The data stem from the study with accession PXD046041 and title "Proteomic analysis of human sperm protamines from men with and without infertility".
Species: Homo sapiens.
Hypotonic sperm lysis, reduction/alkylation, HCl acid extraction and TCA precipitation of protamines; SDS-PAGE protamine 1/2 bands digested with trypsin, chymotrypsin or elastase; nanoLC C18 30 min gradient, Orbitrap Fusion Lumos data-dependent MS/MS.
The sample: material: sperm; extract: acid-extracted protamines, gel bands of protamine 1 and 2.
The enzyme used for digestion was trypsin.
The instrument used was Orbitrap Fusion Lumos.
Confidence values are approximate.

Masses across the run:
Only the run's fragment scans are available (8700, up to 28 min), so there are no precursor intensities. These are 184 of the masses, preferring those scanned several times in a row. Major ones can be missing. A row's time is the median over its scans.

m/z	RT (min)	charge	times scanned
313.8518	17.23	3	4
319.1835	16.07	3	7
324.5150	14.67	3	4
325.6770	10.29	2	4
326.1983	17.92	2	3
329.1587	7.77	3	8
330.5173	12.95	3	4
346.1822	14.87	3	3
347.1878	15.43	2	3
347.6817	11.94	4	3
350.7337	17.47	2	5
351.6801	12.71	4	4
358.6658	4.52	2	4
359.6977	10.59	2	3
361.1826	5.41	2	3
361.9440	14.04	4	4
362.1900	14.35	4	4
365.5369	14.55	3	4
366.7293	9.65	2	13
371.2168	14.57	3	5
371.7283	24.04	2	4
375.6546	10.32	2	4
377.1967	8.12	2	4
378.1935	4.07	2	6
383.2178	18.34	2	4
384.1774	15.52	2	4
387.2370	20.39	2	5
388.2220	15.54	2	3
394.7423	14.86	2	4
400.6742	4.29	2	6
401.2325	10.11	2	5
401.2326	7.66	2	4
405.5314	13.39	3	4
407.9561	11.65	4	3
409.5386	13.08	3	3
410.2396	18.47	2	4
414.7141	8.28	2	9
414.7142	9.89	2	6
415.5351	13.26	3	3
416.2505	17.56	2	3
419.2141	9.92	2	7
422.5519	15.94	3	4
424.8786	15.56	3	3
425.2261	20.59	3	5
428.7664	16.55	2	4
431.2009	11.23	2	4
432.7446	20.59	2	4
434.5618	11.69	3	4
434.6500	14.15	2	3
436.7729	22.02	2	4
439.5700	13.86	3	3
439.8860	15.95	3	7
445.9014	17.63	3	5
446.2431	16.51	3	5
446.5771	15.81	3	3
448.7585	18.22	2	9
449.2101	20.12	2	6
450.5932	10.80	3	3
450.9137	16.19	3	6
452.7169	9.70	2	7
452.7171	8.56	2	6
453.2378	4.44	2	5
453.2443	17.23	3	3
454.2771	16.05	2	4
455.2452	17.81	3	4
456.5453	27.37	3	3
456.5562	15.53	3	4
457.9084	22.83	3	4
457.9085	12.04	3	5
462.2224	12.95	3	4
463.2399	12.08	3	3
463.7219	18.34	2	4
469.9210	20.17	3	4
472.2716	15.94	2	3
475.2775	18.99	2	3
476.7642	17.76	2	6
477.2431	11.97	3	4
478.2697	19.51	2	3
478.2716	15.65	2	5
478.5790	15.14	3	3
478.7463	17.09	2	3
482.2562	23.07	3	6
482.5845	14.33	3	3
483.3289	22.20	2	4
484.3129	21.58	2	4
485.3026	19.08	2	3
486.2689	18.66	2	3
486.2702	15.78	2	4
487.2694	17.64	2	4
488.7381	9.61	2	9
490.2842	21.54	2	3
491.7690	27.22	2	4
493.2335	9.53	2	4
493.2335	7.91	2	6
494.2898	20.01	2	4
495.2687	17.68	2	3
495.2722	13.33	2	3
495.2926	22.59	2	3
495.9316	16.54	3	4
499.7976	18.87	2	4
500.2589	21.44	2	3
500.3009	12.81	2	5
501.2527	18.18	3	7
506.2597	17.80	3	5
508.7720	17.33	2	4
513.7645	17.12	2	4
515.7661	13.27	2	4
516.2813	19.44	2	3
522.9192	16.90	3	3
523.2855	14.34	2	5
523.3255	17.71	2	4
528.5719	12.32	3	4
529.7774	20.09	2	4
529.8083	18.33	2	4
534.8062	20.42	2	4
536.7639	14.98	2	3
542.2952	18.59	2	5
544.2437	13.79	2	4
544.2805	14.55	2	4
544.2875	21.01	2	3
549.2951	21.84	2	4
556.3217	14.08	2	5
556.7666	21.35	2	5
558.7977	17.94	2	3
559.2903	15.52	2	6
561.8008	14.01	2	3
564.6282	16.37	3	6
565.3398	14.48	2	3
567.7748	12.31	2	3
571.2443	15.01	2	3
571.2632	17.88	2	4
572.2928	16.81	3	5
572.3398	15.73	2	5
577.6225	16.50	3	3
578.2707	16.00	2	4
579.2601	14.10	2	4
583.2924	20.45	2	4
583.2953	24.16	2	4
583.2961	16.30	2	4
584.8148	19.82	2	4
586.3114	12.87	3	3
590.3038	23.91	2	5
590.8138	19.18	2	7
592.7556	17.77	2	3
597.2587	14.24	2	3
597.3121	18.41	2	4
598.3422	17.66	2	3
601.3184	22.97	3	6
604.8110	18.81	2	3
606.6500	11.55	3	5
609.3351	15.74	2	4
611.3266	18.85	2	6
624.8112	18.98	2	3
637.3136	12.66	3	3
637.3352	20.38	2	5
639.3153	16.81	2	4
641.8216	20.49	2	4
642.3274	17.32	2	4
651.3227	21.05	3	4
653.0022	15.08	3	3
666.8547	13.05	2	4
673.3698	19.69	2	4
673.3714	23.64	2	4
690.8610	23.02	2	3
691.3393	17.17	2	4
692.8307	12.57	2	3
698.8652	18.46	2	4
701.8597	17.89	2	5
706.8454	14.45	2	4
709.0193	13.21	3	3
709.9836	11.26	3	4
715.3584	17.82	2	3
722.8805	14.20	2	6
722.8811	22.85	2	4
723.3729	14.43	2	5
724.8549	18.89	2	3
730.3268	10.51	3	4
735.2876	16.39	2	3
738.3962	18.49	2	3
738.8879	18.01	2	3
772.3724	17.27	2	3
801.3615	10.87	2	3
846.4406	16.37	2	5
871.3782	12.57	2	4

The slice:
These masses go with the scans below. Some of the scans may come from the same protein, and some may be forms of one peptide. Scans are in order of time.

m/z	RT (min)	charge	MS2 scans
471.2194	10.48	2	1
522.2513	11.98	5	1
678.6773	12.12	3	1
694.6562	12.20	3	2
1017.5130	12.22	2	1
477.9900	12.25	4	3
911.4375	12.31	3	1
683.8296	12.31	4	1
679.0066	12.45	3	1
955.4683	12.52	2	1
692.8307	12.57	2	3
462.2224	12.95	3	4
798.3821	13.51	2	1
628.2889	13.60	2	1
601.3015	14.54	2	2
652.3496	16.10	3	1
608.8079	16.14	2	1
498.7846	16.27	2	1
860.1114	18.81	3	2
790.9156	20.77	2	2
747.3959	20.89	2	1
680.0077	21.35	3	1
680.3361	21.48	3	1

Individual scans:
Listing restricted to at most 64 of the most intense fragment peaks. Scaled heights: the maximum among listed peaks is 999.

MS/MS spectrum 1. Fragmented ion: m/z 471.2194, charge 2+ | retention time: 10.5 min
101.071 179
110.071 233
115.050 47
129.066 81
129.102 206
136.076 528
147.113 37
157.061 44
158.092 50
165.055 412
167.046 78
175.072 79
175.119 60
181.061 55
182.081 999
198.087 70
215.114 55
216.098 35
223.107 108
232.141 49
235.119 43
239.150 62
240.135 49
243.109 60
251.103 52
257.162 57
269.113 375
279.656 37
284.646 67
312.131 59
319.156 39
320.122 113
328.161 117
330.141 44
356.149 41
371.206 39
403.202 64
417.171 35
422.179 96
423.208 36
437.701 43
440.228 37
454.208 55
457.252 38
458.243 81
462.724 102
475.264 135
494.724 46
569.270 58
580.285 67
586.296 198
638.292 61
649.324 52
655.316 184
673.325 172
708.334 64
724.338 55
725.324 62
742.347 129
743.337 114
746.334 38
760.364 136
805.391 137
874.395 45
Leading candidate: KQGGSQSSY [near certain, 99%]
Source protein: Semenogelin-1 (SEMG1, P04279)
Annotated peaks: 101.071 = Q immonium | 115.050 = int(GG) | 136.076 = Y immonium | 157.061 = int(SS-H2O) | 175.072 = int(SS) | 182.081 = y1 | 198.087 = int(SQ-H2O) | 216.098 = int(SQ) | 239.150 = b2-H2O | 240.135 = b2-NH3 | 243.109 = int(QGG) | 251.103 = y2-H2O | 257.162 = b2 | 269.113 = y2 | 284.646 = b6-H2O^2 | 328.161 = b7-H2O^2 | 330.141 = int(QGGS) | 356.149 = y3 | 371.206 = b4 | 440.228 = b5-H2O | 458.243 = b5 | 569.270 = b6-NH3 | 586.296 = b6 | 655.316 = b7-H2O | 673.325 = b7 | 742.347 = b8-H2O | 743.337 = b8-NH3 | 760.364 = b8

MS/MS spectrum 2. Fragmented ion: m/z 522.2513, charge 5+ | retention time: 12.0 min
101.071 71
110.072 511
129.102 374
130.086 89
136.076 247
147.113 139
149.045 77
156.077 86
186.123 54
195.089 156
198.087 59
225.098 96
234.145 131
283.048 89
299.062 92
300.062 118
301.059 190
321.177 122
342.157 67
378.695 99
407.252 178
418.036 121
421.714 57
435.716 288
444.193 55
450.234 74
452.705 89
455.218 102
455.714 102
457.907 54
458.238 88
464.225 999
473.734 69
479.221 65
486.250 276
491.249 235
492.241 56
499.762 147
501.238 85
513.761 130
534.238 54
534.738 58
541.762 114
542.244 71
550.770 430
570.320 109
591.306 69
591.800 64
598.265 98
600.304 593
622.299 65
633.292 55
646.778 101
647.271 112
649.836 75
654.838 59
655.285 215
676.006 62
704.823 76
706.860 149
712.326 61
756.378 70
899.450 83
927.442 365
Leading candidate: N[Deamidated]SHQNKGHYQNVVEVREEHSSK [toss-up, 45%]; else NSHQN[Deamidated]KGHYQNVVEVREEHSSK [long shot, 30%]; else NSHQ[Deamidated]NKGHYQNVVEVREEHSSK [long shot, 20%]
Source protein: Semenogelin-1 (SEMG1, P04279)
Annotated peaks for the leading candidate: 101.071 = Q immonium | 110.072 = H immonium | 129.102 = y1-H2O | 130.086 = y1-NH3 | 136.076 = Y immonium | 147.113 = y1 | 186.123 = int(KG) | 195.089 = int(GH) | 225.098 = int(SH) | 234.145 = y2 | 321.177 = y3 | 444.193 = b8-NH3^2 | 452.705 = b8^2 | 458.238 = y4 | 486.250 = y8^2 | 534.238 = b9^2 | 534.738 = b9^2 M+1 | 541.762 = y9-H2O^2 | 550.770 = y9^2 | 591.306 = y10-H2O^2 | 598.265 = b10^2 | 600.304 = y10^2 | 646.778 = b11-NH3^2 | 649.836 = y11^2 | 655.285 = b11^2 | 676.006 = y17^3 | 704.823 = b12^2 | 706.860 = y12^2

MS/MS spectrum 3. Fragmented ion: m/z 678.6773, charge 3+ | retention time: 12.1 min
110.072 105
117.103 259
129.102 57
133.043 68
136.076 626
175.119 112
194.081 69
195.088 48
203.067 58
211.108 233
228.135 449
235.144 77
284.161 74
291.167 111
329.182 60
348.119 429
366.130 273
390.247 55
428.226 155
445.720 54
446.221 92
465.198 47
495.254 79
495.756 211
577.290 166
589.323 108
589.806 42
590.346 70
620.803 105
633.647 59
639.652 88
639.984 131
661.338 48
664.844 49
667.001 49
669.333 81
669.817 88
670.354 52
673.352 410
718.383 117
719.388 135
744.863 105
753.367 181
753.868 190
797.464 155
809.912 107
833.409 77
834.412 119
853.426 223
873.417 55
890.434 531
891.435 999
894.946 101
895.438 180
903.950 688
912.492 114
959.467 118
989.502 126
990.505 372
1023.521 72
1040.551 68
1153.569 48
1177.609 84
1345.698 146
Leading candidate: VQTSLC[Carbamidomethyl]PAHQDKLQHGSK [near certain, 99%]
Source protein: Semenogelin-1 (SEMG1, P04279)
Annotated peaks: 110.072 = H immonium | 129.102 = y1-H2O | 133.043 = C(cam) immonium | 211.108 = b2-NH3 | 228.135 = b2 | 291.167 = y3 | 329.182 = b3 | 428.226 = y4 | 664.844 = y12-NH3^2 | 673.352 = y12^2 | 753.367 = y13^2 | 753.868 = y13^2 M+1 | 797.464 = y7 | 809.912 = y14^2 | 853.426 = y15^2 | 894.946 = y16-H2O^2 | 895.438 = y16-NH3^2 | 903.950 = y16^2 | 912.492 = y8 | 959.467 = y17-NH3^2 | 1023.521 = y9-NH3 | 1040.551 = y9 | 1177.609 = y10 | 1345.698 = y12

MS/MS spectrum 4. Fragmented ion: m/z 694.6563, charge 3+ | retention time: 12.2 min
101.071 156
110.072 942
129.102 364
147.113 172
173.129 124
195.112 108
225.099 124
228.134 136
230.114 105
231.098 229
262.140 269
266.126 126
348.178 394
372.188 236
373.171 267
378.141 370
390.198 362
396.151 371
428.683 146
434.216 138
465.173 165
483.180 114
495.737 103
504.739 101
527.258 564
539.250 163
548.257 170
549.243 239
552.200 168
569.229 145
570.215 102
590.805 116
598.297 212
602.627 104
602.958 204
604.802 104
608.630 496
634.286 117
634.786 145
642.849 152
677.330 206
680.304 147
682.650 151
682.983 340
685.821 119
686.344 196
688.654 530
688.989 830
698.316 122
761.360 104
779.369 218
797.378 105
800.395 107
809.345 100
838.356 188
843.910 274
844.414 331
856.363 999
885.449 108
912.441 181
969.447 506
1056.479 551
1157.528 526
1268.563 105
Leading candidate: unassigned

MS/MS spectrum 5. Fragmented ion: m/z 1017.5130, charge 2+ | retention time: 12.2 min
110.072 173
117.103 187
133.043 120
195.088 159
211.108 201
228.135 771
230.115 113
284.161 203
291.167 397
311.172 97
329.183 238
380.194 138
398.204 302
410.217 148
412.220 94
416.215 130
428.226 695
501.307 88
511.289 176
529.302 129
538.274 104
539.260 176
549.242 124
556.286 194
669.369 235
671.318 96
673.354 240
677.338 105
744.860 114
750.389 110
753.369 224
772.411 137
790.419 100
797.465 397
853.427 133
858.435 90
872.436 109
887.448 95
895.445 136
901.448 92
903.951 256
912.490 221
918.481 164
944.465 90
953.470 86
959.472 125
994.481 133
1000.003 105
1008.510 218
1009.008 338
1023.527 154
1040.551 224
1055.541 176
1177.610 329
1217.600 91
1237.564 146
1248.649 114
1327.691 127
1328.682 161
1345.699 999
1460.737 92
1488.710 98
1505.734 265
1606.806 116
The same neutral mass as scan 3, at another charge and at about the same time. Recurring here: scan 3's y8, y9, y10, y12, y12^2, y13^2, y15^2 and y16^2.
Leading candidate: VQTSLC[Carbamidomethyl]PAHQDKLQHGSK [near certain, 99%]
Source protein: Semenogelin-1 (SEMG1, P04279)
Annotated peaks: 110.072 = H immonium | 133.043 = C(cam) immonium | 195.088 = int(HG) | 211.108 = b2-NH3 | 228.135 = b2 | 230.115 = int(QT) | 291.167 = y3 | 311.172 = b3-H2O | 329.183 = b3 | 398.204 = b4-H2O | 410.217 = y4-H2O | 416.215 = b4 | 428.226 = y4 | 501.307 = a5 | 511.289 = b5-H2O | 529.302 = b5 | 538.274 = y5-H2O | 539.260 = y5-NH3 | 549.242 = int(PAHQD) | 556.286 = y5 | 669.369 = y6 | 671.318 = b6-H2O | 673.354 = y12^2 | 677.338 = int(PAHQDK) | 744.860 = y13-NH3^2 | 753.369 = y13^2 | 797.465 = y7 | 853.427 = y15^2 | 872.436 = b15^2 | 895.445 = y16-NH3^2 | 903.951 = y16^2 | 912.490 = y8 | 944.465 = b17^2 | 959.472 = y17-NH3^2 | 994.481 = b9 | 1008.510 = prec-H2O^2 | 1009.008 = prec-NH3^2 | 1023.527 = y9-NH3 | 1040.551 = y9 | 1177.610 = y10 | 1237.564 = b11 | 1248.649 = y11 | 1327.691 = y12-H2O | 1328.682 = y12-NH3 | 1345.699 = y12 | 1460.737 = b13-H2O | 1488.710 = y13-NH3 | 1505.734 = y13 | 1606.806 = b14

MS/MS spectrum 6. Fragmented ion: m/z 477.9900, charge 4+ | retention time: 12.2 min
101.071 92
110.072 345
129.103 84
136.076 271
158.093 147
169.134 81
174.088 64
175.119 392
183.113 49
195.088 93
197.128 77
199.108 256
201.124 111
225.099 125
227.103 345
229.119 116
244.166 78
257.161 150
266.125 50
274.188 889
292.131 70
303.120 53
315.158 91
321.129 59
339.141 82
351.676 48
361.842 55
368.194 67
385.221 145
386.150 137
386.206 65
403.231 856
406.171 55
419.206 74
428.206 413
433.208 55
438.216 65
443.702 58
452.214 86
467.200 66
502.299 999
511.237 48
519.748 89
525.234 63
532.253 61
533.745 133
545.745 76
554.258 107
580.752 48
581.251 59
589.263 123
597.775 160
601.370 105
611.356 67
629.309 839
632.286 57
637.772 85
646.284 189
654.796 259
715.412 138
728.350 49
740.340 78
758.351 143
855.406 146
Leading candidate: NSHQNKGHYQNVVEVR [near certain, 99%]
Source protein: Semenogelin-1 (SEMG1, P04279)
Annotated peaks: 101.071 = Q immonium | 110.072 = H immonium | 136.076 = Y immonium | 158.093 = y1-NH3 | 174.088 = a2 | 175.119 = y1 | 195.088 = int(GH) | 201.124 = int(VE-CO) | 225.099 = b4-H2O^2 | 229.119 = int(VE) | 257.161 = y2-NH3 | 266.125 = int(HQ) | 274.188 = y2 | 292.131 = int(YQ) | 321.129 = b3-H2O | 339.141 = b3 | 385.221 = y3-H2O | 386.206 = y3-NH3 | 403.231 = y3 | 406.171 = int(YQN) | 443.702 = b8-NH3^2 | 452.214 = b8^2 | 467.200 = b4 | 502.299 = y4 | 525.234 = b9-NH3^2 | 533.745 = b9^2 | 589.263 = b10-NH3^2 | 597.775 = b10^2 | 601.370 = y5 | 646.284 = b11-NH3^2 | 654.796 = b11^2 | 715.412 = y6

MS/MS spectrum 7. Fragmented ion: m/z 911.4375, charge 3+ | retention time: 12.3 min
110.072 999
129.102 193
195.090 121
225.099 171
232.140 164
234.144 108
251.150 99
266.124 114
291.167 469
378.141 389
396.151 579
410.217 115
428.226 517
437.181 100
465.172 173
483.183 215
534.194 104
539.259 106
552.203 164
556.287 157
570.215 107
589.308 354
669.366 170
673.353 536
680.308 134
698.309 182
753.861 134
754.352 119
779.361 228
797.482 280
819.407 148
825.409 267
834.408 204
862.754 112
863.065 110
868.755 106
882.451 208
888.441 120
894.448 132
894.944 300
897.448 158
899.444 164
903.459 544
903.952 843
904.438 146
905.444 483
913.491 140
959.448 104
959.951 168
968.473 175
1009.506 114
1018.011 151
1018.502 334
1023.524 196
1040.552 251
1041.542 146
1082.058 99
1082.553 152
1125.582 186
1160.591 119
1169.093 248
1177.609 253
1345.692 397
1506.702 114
Relative to scan 5, the neutral mass is about 698.28 Da heavier. Recurring here: scan 5's y4, y5, y6, y9, y10, y12, y12^2 and y16^2.
Leading candidate: EEHSSKVQ[Deamidated]TSLC[Carbamidomethyl]PAHQDKLQHGSK [very likely, 95%]
Source protein: Semenogelin-1 (SEMG1, P04279)
Annotated peaks: 110.072 = H immonium | 129.102 = y1-H2O | 195.090 = int(HG) | 225.099 = int(HS) | 234.144 = y2 | 266.124 = int(HQ) | 291.167 = y3 | 378.141 = b3-H2O | 396.151 = b3 | 410.217 = y4-H2O | 428.226 = y4 | 465.172 = b4-H2O | 483.183 = b4 | 539.259 = y5-NH3 | 552.203 = b5-H2O | 556.287 = y5 | 570.215 = b5 | 589.308 = y10^2 | 669.366 = y6 | 673.353 = y12^2 | 680.308 = b6-H2O | 698.309 = b6 | 779.361 = b7-H2O | 825.409 = y22^3 | 894.944 = y16-H2O^2 | 903.952 = y16^2 | 905.444 = prec-H2O^3 | 959.951 = y17-NH3^2 | 968.473 = y17^2 | 1009.506 = y18-NH3^2 | 1018.011 = y18^2 | 1023.524 = y9-NH3 | 1040.552 = y9 | 1082.058 = y19^2 | 1082.553 = y19^2 M+1 | 1125.582 = y20^2 | 1160.591 = y10-NH3 | 1169.093 = y21^2 | 1177.609 = y10 | 1345.692 = y12

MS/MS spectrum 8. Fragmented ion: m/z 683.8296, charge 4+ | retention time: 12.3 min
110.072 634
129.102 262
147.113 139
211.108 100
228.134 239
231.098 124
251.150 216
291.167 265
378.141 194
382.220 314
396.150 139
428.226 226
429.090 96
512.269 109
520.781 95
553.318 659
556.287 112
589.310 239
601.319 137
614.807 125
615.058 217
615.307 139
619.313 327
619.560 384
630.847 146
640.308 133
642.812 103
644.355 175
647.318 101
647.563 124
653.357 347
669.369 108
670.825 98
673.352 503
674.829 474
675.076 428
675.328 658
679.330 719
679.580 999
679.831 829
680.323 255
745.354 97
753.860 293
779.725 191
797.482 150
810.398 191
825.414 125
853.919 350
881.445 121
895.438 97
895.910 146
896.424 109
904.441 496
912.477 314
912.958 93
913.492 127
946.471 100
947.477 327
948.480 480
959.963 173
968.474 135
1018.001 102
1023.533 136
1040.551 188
Same neutral mass and time as scan 7, whose y5, y6, y9, y10^2, y12^2, y17^2, y18^2 and y22^3 are here too. So this is probably the same peptide, although on its own this scan gives no match.
Leading candidate: no peptide assigned

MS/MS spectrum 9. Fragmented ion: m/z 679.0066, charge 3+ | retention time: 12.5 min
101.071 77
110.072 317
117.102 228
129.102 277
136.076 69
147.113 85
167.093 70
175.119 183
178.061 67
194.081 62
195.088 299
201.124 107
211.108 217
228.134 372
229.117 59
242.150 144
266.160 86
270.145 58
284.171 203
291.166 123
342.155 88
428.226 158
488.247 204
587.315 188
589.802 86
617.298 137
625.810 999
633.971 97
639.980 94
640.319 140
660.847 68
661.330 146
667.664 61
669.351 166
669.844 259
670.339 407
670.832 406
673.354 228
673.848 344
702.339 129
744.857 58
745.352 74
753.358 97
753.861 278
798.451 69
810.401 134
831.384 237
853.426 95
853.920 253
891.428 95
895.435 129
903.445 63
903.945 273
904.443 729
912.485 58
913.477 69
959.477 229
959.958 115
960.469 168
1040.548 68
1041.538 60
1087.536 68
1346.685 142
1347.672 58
Against scan 5, the neutral mass is about 0.99 Da heavier. The peaks in common include that scan's b2, y3 and y4. Shifted by that mass, divided by the ion's charge: scan 5's y7 to 798.451, y8 to 913.477, y9 to 1041.538, y12 to 1346.685, y12^2 to 673.848.
Leading candidate: VQTSLC[Carbamidomethyl]PAHQDKLQ[Deamidated]HGSK [very likely, 95%]
Source protein: Semenogelin-1 (SEMG1, P04279)
Annotated peaks: 101.071 = Q immonium | 110.072 = H immonium | 129.102 = y1-H2O | 147.113 = y1 | 167.093 = int(HG-CO) | 195.088 = int(HG) | 201.124 = int(SL) | 211.108 = b2-NH3 | 228.134 = b2 | 291.166 = y3 | 428.226 = y4 | 589.802 = y10^2 | 673.848 = y12^2 | 744.857 = y13-H2O^2 | 745.352 = y13-NH3^2 | 753.861 = y13^2 | 798.451 = y7 | 810.401 = y14^2 | 853.920 = y15^2 | 895.435 = y16-H2O^2 | 904.443 = y16^2 | 913.477 = y8 | 959.477 = y17-H2O^2 | 959.958 = y17-NH3^2 | 1041.538 = y9 | 1346.685 = y12

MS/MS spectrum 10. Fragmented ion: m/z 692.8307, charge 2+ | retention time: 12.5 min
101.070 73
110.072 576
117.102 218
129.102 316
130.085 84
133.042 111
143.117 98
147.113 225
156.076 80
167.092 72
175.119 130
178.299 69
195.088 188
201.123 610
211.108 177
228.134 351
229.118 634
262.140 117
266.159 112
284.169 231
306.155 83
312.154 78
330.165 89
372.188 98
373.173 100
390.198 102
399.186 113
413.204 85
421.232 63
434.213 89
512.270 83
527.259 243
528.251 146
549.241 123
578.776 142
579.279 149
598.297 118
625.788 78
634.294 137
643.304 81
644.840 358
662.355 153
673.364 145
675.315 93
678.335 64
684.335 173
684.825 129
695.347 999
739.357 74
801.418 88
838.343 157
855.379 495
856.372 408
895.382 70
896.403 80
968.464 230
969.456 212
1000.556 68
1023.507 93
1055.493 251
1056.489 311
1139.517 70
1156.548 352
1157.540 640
Leading candidate: VQ[Deamidated]TSLC[Carbamidomethyl]PAHQDK [near certain, 98%]
Source protein: Semenogelin-1 (SEMG1, P04279)
Annotated peaks: 101.070 = Q immonium | 110.072 = H immonium | 129.102 = y1-H2O | 130.085 = y1-NH3 | 133.042 = C(cam) immonium | 147.113 = y1 | 201.123 = a2 | 211.108 = b2-H2O | 229.118 = b2 | 262.140 = y2 | 306.155 = int(PAH) | 312.154 = b3-H2O | 330.165 = b3 | 372.188 = y3-H2O | 373.173 = y3-NH3 | 390.198 = y3 | 399.186 = b4-H2O | 434.213 = int(PAHQ) | 512.270 = b5-H2O | 527.259 = y4 | 528.251 = y9^2 | 549.241 = int(PAHQD) | 578.776 = y10^2 | 579.279 = y10^2 M+1 | 598.297 = y5 | 634.294 = y11-H2O^2 | 643.304 = y11^2 | 695.347 = y6 | 838.343 = y7-NH3 | 855.379 = y7 | 968.464 = y8 | 1055.493 = y9 | 1056.489 = y9 M+1 | 1139.517 = y10-NH3 | 1156.548 = y10

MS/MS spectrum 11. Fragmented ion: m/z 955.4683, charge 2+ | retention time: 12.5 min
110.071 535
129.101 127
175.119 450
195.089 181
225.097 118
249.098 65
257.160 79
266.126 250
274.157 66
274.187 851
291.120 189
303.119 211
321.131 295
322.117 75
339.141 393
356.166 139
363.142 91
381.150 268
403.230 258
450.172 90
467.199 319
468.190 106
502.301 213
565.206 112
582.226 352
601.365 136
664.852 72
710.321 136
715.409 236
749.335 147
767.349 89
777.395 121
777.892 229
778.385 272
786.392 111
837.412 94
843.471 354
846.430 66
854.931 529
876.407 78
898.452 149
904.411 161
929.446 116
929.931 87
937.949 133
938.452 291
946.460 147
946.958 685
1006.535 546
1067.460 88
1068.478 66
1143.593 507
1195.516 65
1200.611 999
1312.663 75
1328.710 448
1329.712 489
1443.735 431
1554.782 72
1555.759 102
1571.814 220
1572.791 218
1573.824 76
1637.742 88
Against scan 6, this peptide measures about 0.99 Da heavier. The peaks in common include scan 6's b3, b4, y1, y2, y3, y4, y5 and y6.
Leading candidate: NSHQN[Deamidated]KGHYQNVVEVR [near certain, 99%]
Source protein: Semenogelin-1 (SEMG1, P04279)
Annotated peaks: 110.071 = H immonium | 175.119 = y1 | 195.089 = int(GH) | 225.097 = int(SH) | 257.160 = y2-NH3 | 266.126 = int(HQ) | 274.187 = y2 | 321.131 = b3-H2O | 322.117 = b3-NH3 | 339.141 = b3 | 381.150 = int(HQN[Deamidated]) | 403.230 = y3 | 450.172 = b4-NH3 | 467.199 = b4 | 502.301 = y4 | 565.206 = b5-NH3 | 582.226 = b5 | 601.365 = y5 | 664.852 = y11^2 | 710.321 = b6 | 715.409 = y6 | 749.335 = b7-H2O | 767.349 = b7 | 777.395 = y13-H2O^2 | 777.892 = y13-NH3^2 | 786.392 = y13^2 | 843.471 = y7 | 854.931 = y14^2 | 876.407 = a8 | 898.452 = y15^2 | 904.411 = b8 | 946.460 = prec-H2O^2 | 946.958 = prec-NH3^2 | 1006.535 = y8 | 1067.460 = b9 | 1143.593 = y9 | 1195.516 = b10 | 1200.611 = y10 | 1328.710 = y11 | 1329.712 = y11 M+1 | 1443.735 = y12 | 1554.782 = y13-NH3 | 1571.814 = y13

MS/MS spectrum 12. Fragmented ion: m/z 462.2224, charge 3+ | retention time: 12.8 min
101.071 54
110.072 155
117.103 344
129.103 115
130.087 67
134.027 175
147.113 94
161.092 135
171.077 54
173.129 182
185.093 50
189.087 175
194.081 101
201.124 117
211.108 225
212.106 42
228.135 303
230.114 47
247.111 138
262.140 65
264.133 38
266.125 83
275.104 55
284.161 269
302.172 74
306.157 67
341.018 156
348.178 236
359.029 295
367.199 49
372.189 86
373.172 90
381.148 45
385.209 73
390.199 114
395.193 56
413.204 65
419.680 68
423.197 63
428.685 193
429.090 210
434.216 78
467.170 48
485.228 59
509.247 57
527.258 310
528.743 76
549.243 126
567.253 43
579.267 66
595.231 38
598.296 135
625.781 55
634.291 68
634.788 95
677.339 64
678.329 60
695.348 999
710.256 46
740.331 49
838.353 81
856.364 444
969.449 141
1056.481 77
Leading candidate: not identified

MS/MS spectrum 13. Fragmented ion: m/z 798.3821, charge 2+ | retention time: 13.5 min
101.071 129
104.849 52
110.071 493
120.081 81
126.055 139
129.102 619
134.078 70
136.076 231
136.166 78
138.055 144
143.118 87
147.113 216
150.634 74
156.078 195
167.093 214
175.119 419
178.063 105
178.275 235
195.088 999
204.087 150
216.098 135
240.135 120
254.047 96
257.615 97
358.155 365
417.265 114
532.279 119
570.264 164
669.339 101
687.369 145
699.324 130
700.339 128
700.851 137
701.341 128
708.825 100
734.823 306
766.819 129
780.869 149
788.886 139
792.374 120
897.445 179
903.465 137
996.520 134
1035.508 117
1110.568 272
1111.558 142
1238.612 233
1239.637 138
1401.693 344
Leading candidate: GHYQNVVEVREEH [near certain, 99%]
Source protein: Semenogelin-1 (SEMG1, P04279)
Annotated peaks: 101.071 = Q immonium | 110.071 = H immonium | 136.076 = Y immonium | 156.078 = y1 | 167.093 = a2 | 195.088 = b2 | 358.155 = b3 | 570.264 = y4 | 669.339 = y5 | 699.324 = b6 | 701.341 = y11^2 | 897.445 = y7 | 996.520 = y8 | 1110.568 = y9 | 1238.612 = y10 | 1401.693 = y11

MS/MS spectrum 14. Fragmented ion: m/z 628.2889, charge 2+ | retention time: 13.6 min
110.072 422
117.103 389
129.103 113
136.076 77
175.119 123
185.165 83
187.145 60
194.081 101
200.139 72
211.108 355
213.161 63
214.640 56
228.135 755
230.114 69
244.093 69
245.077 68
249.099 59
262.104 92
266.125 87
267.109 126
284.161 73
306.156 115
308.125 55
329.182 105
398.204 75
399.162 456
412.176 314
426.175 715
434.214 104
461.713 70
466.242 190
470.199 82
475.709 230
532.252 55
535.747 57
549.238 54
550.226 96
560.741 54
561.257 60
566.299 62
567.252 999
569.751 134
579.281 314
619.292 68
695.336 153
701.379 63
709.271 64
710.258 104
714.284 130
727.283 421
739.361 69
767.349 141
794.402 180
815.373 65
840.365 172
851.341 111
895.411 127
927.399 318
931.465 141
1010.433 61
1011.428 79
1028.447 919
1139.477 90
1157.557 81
Against scan 3, the neutral mass is about 778.45 Da lighter. Recurring here: that scan's b2 and b3. Moved by the same mass: scan 3's y9 to 262.104 (y2 here), y10 to 399.162 (y3 here), y12 to 567.252 (y5 here).
Leading candidate: VQTSLC[Carbamidomethyl]PAHQD [near certain, 99%]
Source protein: Semenogelin-1 (SEMG1, P04279)
Annotated peaks: 110.072 = H immonium | 200.139 = a2 | 211.108 = b2-NH3 | 228.135 = b2 | 230.114 = int(QT) | 244.093 = y2-H2O | 245.077 = y2-NH3 | 262.104 = y2 | 266.125 = int(HQ) | 306.156 = int(PAH) | 329.182 = b3 | 398.204 = b4-H2O | 399.162 = y3 | 412.176 = y7-NH3^2 | 434.214 = int(PAHQ) | 470.199 = y4 | 549.238 = y5-H2O | 550.226 = y5-NH3 | 567.252 = y5 | 569.751 = y10-H2O^2 | 709.271 = y6-H2O | 710.258 = y6-NH3 | 727.283 = y6 | 840.365 = y7 | 927.399 = y8 | 1010.433 = y9-H2O | 1011.428 = y9-NH3 | 1028.447 = y9 | 1139.477 = y10-NH3

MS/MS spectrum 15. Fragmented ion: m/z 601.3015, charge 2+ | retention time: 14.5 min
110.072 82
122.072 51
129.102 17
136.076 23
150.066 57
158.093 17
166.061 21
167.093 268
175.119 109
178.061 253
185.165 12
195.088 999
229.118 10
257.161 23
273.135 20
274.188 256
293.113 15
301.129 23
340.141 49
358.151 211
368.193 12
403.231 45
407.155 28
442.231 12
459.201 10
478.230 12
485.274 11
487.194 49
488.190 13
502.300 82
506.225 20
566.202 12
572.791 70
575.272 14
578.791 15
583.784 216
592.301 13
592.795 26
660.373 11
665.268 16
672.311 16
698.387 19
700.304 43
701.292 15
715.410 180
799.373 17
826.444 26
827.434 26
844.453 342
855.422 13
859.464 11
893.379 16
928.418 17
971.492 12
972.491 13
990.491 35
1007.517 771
Relative to scan 11, this peptide measures about 708.33 Da lighter. The peaks in common include scan 11's y1, y2, y3, y4 and y6. Shifted by that mass: that scan's b10 to 487.194 (b4 here).
Leading candidate: GHYQ[Deamidated]NVVEVR [near certain, 99%]
Source protein: Semenogelin-1 (SEMG1, P04279)
Annotated peaks: 110.072 = H immonium | 136.076 = Y immonium | 158.093 = y1-NH3 | 167.093 = a2 | 175.119 = y1 | 195.088 = b2 | 229.118 = int(VE) | 257.161 = y2-NH3 | 273.135 = int(HY-CO) | 274.188 = y2 | 293.113 = int(YQ[Deamidated]) | 301.129 = int(HY) | 340.141 = b3-H2O | 358.151 = b3 | 403.231 = y3 | 407.155 = int(YQ[Deamidated]N) | 442.231 = int(Q[Deamidated]NVV) | 459.201 = a4 | 485.274 = y4-NH3 | 487.194 = b4 | 502.300 = y4 | 506.225 = int(YQ[Deamidated]NV) | 572.791 = y9^2 | 592.301 = prec-H2O^2 | 672.311 = a6 | 698.387 = y6-NH3 | 700.304 = b6 | 715.410 = y6 | 799.373 = b7 | 826.444 = y7-H2O | 827.434 = y7-NH3 | 844.453 = y7 | 928.418 = b8 | 990.491 = y8-NH3 | 1007.517 = y8

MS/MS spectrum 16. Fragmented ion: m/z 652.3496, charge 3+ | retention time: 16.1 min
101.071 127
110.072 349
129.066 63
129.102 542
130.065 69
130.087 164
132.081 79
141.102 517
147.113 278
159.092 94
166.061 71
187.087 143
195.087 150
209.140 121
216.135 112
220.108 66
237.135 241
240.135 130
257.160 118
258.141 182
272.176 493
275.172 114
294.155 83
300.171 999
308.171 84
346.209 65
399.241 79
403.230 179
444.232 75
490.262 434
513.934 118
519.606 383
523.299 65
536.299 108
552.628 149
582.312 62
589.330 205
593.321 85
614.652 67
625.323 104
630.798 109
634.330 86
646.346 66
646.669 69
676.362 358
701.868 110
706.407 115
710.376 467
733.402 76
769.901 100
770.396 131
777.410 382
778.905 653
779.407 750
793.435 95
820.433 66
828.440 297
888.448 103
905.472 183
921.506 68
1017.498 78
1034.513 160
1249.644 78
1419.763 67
Leading candidate: LWVHGLSKEQTSVSGAQK [near certain, 99%]
Source protein: Semenogelin-1 (SEMG1, P04279)
Annotated peaks: 101.071 = Q immonium | 110.072 = H immonium | 129.066 = int(GA) | 129.102 = y1-H2O | 130.087 = y1-NH3 | 147.113 = y1 | 159.092 = W immonium | 195.087 = int(HG) | 209.140 = int(VH-CO) | 216.135 = int(SK) | 237.135 = int(VH) | 257.160 = y2-H2O | 272.176 = a2 | 275.172 = y2 | 294.155 = int(VHG) | 300.171 = b2 | 308.171 = int(HGL) | 346.209 = y3 | 399.241 = b3 | 403.230 = y4 | 444.232 = y9-H2O^2 | 490.262 = y5 | 519.606 = y15^3 | 536.299 = b4 | 552.628 = y16^3 | 589.330 = y6 | 593.321 = b5 | 614.652 = y17^3 | 625.323 = y12^2 | 646.346 = prec-H2O^3 | 646.669 = prec-NH3^3 | 676.362 = y7 | 701.868 = y14-NH3^2 | 706.407 = b6 | 710.376 = y14^2 | 733.402 = b13^2 | 769.901 = y15-H2O^2 | 770.396 = y15-NH3^2 | 777.410 = y8 | 778.905 = y15^2 | 779.407 = y15^2 M+1 | 793.435 = b7 | 828.440 = y16^2 | 888.448 = y9-NH3 | 905.472 = y9 | 1034.513 = y10 | 1249.644 = y12

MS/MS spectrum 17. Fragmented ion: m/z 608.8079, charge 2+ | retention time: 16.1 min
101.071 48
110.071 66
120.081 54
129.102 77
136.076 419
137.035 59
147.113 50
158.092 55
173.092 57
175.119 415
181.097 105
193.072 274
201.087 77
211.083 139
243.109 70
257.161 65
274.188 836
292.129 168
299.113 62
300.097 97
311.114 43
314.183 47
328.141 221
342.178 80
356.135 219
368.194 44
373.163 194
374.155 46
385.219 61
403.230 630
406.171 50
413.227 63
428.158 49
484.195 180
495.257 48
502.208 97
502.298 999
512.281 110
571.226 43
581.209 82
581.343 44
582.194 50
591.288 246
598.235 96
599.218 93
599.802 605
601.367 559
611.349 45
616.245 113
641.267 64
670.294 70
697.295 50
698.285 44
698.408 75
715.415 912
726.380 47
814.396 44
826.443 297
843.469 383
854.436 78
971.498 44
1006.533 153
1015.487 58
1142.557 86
Relative to scan 15, this peptide measures about 15.01 Da heavier. Shared peaks include scan 15's y1, y2, y3, y4 and y6. Shifted by that mass: that scan's b4 to 502.208.
Leading candidate: GH[Oxidation]YQNVVEVR [likely, 75%]; else anything else [long shot, 25%]
Source protein: Semenogelin-1 (SEMG1, P04279), if the peptide is right
Annotated peaks: 101.071 = Q immonium | 110.071 = H immonium | 136.076 = Y immonium | 158.092 = y1-NH3 | 175.119 = y1 | 193.072 = b2-H2O | 211.083 = b2 | 243.109 = int(QN) | 257.161 = y2-NH3 | 274.188 = y2 | 292.129 = int(YQ) | 342.178 = int(QNV) | 356.135 = b3-H2O | 385.219 = y3-H2O | 403.230 = y3 | 406.171 = int(YQN) | 484.195 = b4-H2O | 495.257 = y8-NH3^2 | 502.208 = b4 | 502.298 = y4 | 598.235 = b5-H2O | 599.218 = b5-NH3 | 599.802 = prec-H2O^2 | 601.367 = y5 | 616.245 = b5 | 698.285 = b6-NH3 | 715.415 = y6 | 826.443 = y7-NH3 | 843.469 = y7 | 1006.533 = y8 | 1142.557 = y9-NH3

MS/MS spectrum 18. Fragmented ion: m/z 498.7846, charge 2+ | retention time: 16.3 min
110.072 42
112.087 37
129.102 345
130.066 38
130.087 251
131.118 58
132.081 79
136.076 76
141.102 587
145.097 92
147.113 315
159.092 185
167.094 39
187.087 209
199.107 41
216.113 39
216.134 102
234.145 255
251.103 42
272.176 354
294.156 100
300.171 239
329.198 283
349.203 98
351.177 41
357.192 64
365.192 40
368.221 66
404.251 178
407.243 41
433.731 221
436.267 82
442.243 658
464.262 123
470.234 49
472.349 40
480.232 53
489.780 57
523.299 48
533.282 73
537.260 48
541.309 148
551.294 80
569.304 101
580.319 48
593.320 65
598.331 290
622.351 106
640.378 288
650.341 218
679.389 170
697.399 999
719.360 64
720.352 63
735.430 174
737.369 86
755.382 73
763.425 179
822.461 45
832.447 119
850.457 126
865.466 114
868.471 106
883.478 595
Against scan 16, this peptide measures about 958.47 Da lighter. Recurring here: scan 16's b2 and y1. Shifted by that mass, divided by the ion's charge: that scan's y16^2 to 349.203 (y6^2 here).
Leading candidate: LWVH[Carbamidomethyl]GLSK [likely, 70%]; else anything else [long shot, 30%]
Source protein: Semenogelin-1 (SEMG1, P04279) (or a close relative), if the peptide is right
Annotated peaks: 110.072 = H immonium | 129.102 = y1-H2O | 130.087 = y1-NH3 | 147.113 = y1 | 159.092 = W immonium | 216.134 = y2-H2O | 234.145 = y2 | 272.176 = a2 | 294.156 = int(VH[Carbamidomethyl]) | 300.171 = b2 | 349.203 = y6^2 | 351.177 = int(VH[Carbamidomethyl]G) | 365.192 = int(H[Carbamidomethyl]GL) | 404.251 = y4 | 433.731 = y7-NH3^2 | 442.243 = y7^2 | 464.262 = int(VH[Carbamidomethyl]GL) | 480.232 = int(WVH[Carbamidomethyl]) | 489.780 = prec-H2O^2 | 537.260 = int(WVH[Carbamidomethyl]G) | 580.319 = y5-H2O | 593.320 = b4 | 598.331 = y5 | 650.341 = b5 | 679.389 = y6-H2O | 697.399 = y6 | 735.430 = a6 | 763.425 = b6 | 822.461 = a7 | 832.447 = b7-H2O | 850.457 = b7 | 865.466 = y7-H2O | 883.478 = y7

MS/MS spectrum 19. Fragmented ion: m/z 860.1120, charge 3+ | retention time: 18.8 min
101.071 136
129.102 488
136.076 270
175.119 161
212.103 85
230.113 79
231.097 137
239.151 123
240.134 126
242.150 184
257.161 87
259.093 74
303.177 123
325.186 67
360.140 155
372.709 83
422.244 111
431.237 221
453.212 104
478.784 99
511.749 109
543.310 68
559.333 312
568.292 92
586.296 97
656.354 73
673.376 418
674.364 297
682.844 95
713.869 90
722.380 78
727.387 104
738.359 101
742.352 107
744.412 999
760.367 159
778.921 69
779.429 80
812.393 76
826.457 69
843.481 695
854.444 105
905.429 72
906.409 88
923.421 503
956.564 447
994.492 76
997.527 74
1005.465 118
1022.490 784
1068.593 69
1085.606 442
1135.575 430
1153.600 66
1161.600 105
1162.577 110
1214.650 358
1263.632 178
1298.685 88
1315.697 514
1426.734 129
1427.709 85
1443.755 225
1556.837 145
Leading candidate: KQGGSQSSYVLQTEELVANKQQR [near certain, 99%]
Source protein: Semenogelin-1 (SEMG1, P04279)
Annotated peaks: 101.071 = Q immonium | 136.076 = Y immonium | 175.119 = y1 | 212.103 = int(QT-H2O) | 230.113 = int(QT) | 231.097 = int(TE) | 239.151 = b2-H2O | 240.134 = b2-NH3 | 242.150 = int(LQ) | 257.161 = b2 | 259.093 = int(EE) | 303.177 = y2 | 360.140 = int(TEE) | 372.709 = y6^2 | 422.244 = y7^2 | 431.237 = y3 | 453.212 = b9-H2O^2 | 478.784 = y8^2 | 511.749 = b10^2 | 543.310 = y9^2 | 559.333 = y4 | 568.292 = b11^2 | 586.296 = b6 | 656.354 = y5-NH3 | 673.376 = y5 | 682.844 = b13^2 | 713.869 = y12-NH3^2 | 722.380 = y12^2 | 727.387 = y6-NH3 | 738.359 = b14-H2O^2 | 742.352 = b8-H2O | 744.412 = y6 | 778.921 = y13^2 | 779.429 = y13^2 M+1 | 826.457 = y7-NH3 | 843.481 = y7 | 854.444 = prec-NH3^3 | 923.421 = b9 | 956.564 = y8 | 994.492 = a10 | 1005.465 = b10-NH3 | 1022.490 = b10 | 1085.606 = y9 | 1135.575 = b11 | 1214.650 = y10 | 1263.632 = b12 | 1315.697 = y11 | 1426.734 = y12-NH3 | 1443.755 = y12 | 1556.837 = y13

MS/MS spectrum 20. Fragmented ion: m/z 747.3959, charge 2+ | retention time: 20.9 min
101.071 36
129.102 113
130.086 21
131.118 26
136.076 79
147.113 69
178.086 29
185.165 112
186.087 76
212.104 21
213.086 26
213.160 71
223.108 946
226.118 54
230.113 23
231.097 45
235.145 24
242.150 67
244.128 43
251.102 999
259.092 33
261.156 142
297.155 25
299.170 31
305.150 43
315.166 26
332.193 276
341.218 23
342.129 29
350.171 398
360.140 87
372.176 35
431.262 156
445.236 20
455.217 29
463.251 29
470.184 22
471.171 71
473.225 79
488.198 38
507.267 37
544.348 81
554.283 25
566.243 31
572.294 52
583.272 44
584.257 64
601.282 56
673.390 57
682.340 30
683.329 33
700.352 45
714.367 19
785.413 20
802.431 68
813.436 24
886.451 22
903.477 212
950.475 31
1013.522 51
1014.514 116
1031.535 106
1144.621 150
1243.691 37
Leading candidate: SYVLQTEELVANK [near certain, 99%]
Source protein: Semenogelin-1 (SEMG1, P04279)
Annotated peaks: 101.071 = Q immonium | 129.102 = y1-H2O | 130.086 = y1-NH3 | 136.076 = Y immonium | 147.113 = y1 | 185.165 = int(VL-CO) | 186.087 = int(AN) | 212.104 = int(QT-H2O) | 213.086 = int(TE-H2O) | 213.160 = int(VL) | 223.108 = a2 | 230.113 = int(QT) | 231.097 = int(TE) | 242.150 = int(LQ) | 244.128 = y2-NH3 | 251.102 = b2 | 259.092 = int(EE) | 261.156 = y2 | 315.166 = y3-NH3 | 332.193 = y3 | 341.218 = int(VLQ) | 342.129 = int(TEE-H2O) | 350.171 = b3 | 360.140 = int(TEE) | 372.176 = int(EEL) | 431.262 = y4 | 463.251 = b4 | 473.225 = int(TEEL) | 488.198 = int(QTEE) | 507.267 = y9-H2O^2 | 544.348 = y5 | 673.390 = y6 | 802.431 = y7 | 886.451 = y8-NH3 | 903.477 = y8 | 1013.522 = y9-H2O | 1014.514 = y9-NH3 | 1031.535 = y9 | 1144.621 = y10 | 1243.691 = y11

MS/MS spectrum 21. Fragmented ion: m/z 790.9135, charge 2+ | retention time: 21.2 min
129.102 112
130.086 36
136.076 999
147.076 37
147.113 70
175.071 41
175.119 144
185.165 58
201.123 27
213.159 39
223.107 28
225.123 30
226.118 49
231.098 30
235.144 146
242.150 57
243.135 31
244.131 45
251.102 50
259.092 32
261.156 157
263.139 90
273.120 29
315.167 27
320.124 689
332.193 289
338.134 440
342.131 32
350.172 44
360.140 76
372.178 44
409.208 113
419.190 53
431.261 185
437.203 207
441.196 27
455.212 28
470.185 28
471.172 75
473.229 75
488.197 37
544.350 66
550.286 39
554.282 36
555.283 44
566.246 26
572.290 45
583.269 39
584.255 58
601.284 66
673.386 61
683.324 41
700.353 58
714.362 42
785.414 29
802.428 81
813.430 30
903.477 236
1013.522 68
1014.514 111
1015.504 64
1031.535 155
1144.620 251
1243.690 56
Compared with scan 20, this peptide measures about 87.04 Da heavier. The peaks in common include scan 20's y4, y5, y6, y7, y8, y9, y10 and y11. Shifted by that mass: that scan's b2 to 338.134 (b3 here), b3 to 437.203 (b4 here), b4 to 550.286 (b5 here).
Leading candidate: SSYVLQTEELVANK [near certain, 99%]
Source protein: Semenogelin-1 (SEMG1, P04279)
Annotated peaks: 129.102 = y1-H2O | 130.086 = y1-NH3 | 136.076 = Y immonium | 147.076 = a2 | 147.113 = y1 | 175.071 = b2 | 185.165 = int(VL-CO) | 213.159 = int(VL) | 223.107 = int(SY-CO) | 225.123 = int(EL-H2O) | 231.098 = int(TE) | 235.144 = int(YV-CO) | 242.150 = int(LQ) | 243.135 = int(EL) | 244.131 = y2-NH3 | 251.102 = int(SY) | 259.092 = int(EE) | 261.156 = y2 | 263.139 = int(YV) | 315.167 = y3-NH3 | 320.124 = b3-H2O | 332.193 = y3 | 338.134 = b3 | 342.131 = int(TEE-H2O) | 350.172 = int(SYV) | 360.140 = int(TEE) | 372.178 = int(EEL) | 409.208 = a4 | 419.190 = b4-H2O | 431.261 = y4 | 437.203 = b4 | 488.197 = int(QTEE) | 544.350 = y5 | 550.286 = b5 | 673.386 = y6 | 802.428 = y7 | 903.477 = y8 | 1013.522 = y9-H2O | 1014.514 = y9-NH3 | 1031.535 = y9 | 1144.620 = y10 | 1243.690 = y11

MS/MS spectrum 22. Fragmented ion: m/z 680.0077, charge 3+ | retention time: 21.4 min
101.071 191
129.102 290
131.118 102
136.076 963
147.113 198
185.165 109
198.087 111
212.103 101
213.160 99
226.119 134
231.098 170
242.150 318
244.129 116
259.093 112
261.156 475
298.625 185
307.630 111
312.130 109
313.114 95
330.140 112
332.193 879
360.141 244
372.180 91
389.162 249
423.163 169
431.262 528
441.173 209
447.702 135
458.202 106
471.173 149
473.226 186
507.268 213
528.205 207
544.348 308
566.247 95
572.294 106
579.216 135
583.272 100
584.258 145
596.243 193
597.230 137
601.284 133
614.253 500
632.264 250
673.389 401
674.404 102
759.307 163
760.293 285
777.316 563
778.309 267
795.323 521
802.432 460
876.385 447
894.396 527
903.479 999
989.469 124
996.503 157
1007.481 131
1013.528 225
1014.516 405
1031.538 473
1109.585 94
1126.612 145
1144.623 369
Against scan 21, the neutral mass is about 457.19 Da heavier. Recurring here: that scan's y3, y4, y5, y6, y7, y8, y9 and y10. Shifted by that mass: scan 21's b2 to 632.264 (b7 here), b3 to 795.323 (b8 here), b4 to 894.396 (b9 here), b5 to 1007.481 (b10 here).
Leading candidate: QGGSQSSYVLQTEELVANK [near certain, 99%]
Source protein: Semenogelin-1 (SEMG1, P04279)
Annotated peaks: 101.071 = a1 | 129.102 = y1-H2O | 136.076 = Y immonium | 147.113 = y1 | 185.165 = int(VL-CO) | 213.160 = int(VL) | 231.098 = int(TE) | 242.150 = int(LQ) | 244.129 = y2-NH3 | 259.093 = int(EE) | 261.156 = y2 | 312.130 = b4-H2O | 313.114 = b4-NH3 | 330.140 = b4 | 332.193 = y3 | 360.141 = int(TEE) | 431.262 = y4 | 441.173 = b5-NH3 | 458.202 = b5 | 473.226 = int(TEEL) | 507.268 = y9-H2O^2 | 528.205 = b6-NH3 | 544.348 = y5 | 614.253 = b7-H2O | 632.264 = b7 | 673.389 = y6 | 777.316 = b8-H2O | 795.323 = b8 | 802.432 = y7 | 876.385 = b9-H2O | 894.396 = b9 | 903.479 = y8 | 989.469 = b10-H2O | 1007.481 = b10 | 1013.528 = y9-H2O | 1014.516 = y9-NH3 | 1031.538 = y9 | 1126.612 = y10-H2O | 1144.623 = y10

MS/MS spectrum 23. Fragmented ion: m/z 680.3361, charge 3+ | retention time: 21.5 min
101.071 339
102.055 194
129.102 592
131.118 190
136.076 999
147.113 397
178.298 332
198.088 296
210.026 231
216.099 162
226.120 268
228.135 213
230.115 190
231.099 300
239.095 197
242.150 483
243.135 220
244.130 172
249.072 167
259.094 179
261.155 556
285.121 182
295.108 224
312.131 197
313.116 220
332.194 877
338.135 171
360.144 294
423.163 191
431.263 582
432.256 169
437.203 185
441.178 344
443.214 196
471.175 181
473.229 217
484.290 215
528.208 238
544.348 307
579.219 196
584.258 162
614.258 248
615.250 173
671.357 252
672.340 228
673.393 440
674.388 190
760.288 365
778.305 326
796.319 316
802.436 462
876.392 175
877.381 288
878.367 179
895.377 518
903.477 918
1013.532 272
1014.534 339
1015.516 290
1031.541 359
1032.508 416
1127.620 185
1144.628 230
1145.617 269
Relative to scan 22, the neutral mass is about 0.99 Da heavier. The peaks in common include scan 22's y3, y4, y5, y6, y7, y8, y9 and y10. Moved by the same mass: that scan's b8 to 796.319, b9 to 895.377.
Leading candidate: QGGSQ[Deamidated]SSYVLQTEELVANK [toss-up, 55%]; else Q[Deamidated]GGSQSSYVLQTEELVANK [long shot, 20%]; else anything else [long shot, 25%]
Source protein: Semenogelin-1 (SEMG1, P04279), if the peptide is right
Annotated peaks for the leading candidate: 101.071 = a1 | 102.055 = E immonium | 129.102 = y1-H2O | 136.076 = Y immonium | 147.113 = y1 | 230.115 = int(QT) | 231.099 = int(TE) | 242.150 = int(LQ) | 243.135 = int(EL) | 244.130 = y2-NH3 | 259.094 = int(EE) | 261.155 = y2 | 312.131 = b4-H2O | 313.116 = b4-NH3 | 332.194 = y3 | 338.135 = int(SSY) | 360.144 = int(TEE) | 431.263 = y4 | 437.203 = int(SSYV) | 441.178 = b5-H2O | 473.229 = int(TEEL) | 528.208 = b6-H2O | 544.348 = y5 | 673.393 = y6 | 778.305 = b8-H2O | 796.319 = b8 | 802.436 = y7 | 877.381 = b9-H2O | 878.367 = b9-NH3 | 895.377 = b9 | 903.477 = y8 | 1013.532 = y9-H2O | 1014.534 = y9-H2O M+1 | 1031.541 = y9 | 1144.628 = y10

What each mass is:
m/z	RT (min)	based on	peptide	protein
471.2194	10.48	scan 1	KQGGSQSSY	SEMG1
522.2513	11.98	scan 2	N[Deamidated]SHQNKGHYQNVVEVREEHSSK (site uncertain)	SEMG1
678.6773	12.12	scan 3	VQTSLC[Carbamidomethyl]PAHQDKLQHGSK	SEMG1
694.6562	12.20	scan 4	unknown	-
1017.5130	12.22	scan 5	VQTSLC[Carbamidomethyl]PAHQDKLQHGSK	SEMG1
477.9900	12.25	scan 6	NSHQNKGHYQNVVEVR	SEMG1
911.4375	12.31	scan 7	EEHSSKVQ[Deamidated]TSLC[Carbamidomethyl]PAHQDKLQHGSK	SEMG1
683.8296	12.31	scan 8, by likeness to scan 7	EEHSSKVQ[Deamidated]TSLC[Carbamidomethyl]PAHQDKLQHGSK	SEMG1
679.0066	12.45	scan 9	VQTSLC[Carbamidomethyl]PAHQDKLQ[Deamidated]HGSK	SEMG1
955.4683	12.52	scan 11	NSHQN[Deamidated]KGHYQNVVEVR	SEMG1
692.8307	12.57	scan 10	VQ[Deamidated]TSLC[Carbamidomethyl]PAHQDK	SEMG1
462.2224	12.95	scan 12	unknown	-
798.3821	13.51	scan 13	GHYQNVVEVREEH	SEMG1
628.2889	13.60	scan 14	VQTSLC[Carbamidomethyl]PAHQD	SEMG1
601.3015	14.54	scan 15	GHYQ[Deamidated]NVVEVR	SEMG1
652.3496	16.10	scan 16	LWVHGLSKEQTSVSGAQK	SEMG1
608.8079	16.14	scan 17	GH[Oxidation]YQNVVEVR (uncertain)	SEMG1, if the peptide is right
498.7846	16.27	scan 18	LWVH[Carbamidomethyl]GLSK (uncertain)	SEMG1 (or a close relative), if the peptide is right
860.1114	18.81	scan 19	KQGGSQSSYVLQTEELVANKQQR	SEMG1
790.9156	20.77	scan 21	SSYVLQTEELVANK	SEMG1
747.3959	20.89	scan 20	SYVLQTEELVANK	SEMG1
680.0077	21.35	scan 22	QGGSQSSYVLQTEELVANK	SEMG1
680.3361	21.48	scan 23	QGGSQ[Deamidated]SSYVLQTEELVANK (uncertain)	SEMG1, if the peptide is right

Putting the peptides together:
- Scans 1, 2, 3, 5, 6, 7, 9, 10, 11, 13, 14, 15, 16, 19, 20, 21 and 22: 14 peptides of Semenogelin-1 (SEMG1, P04279). These scans cover residues 166-183, 186-208 and 212-251 of its 462 residues. Scans 17, 18 and 23 may belong here too.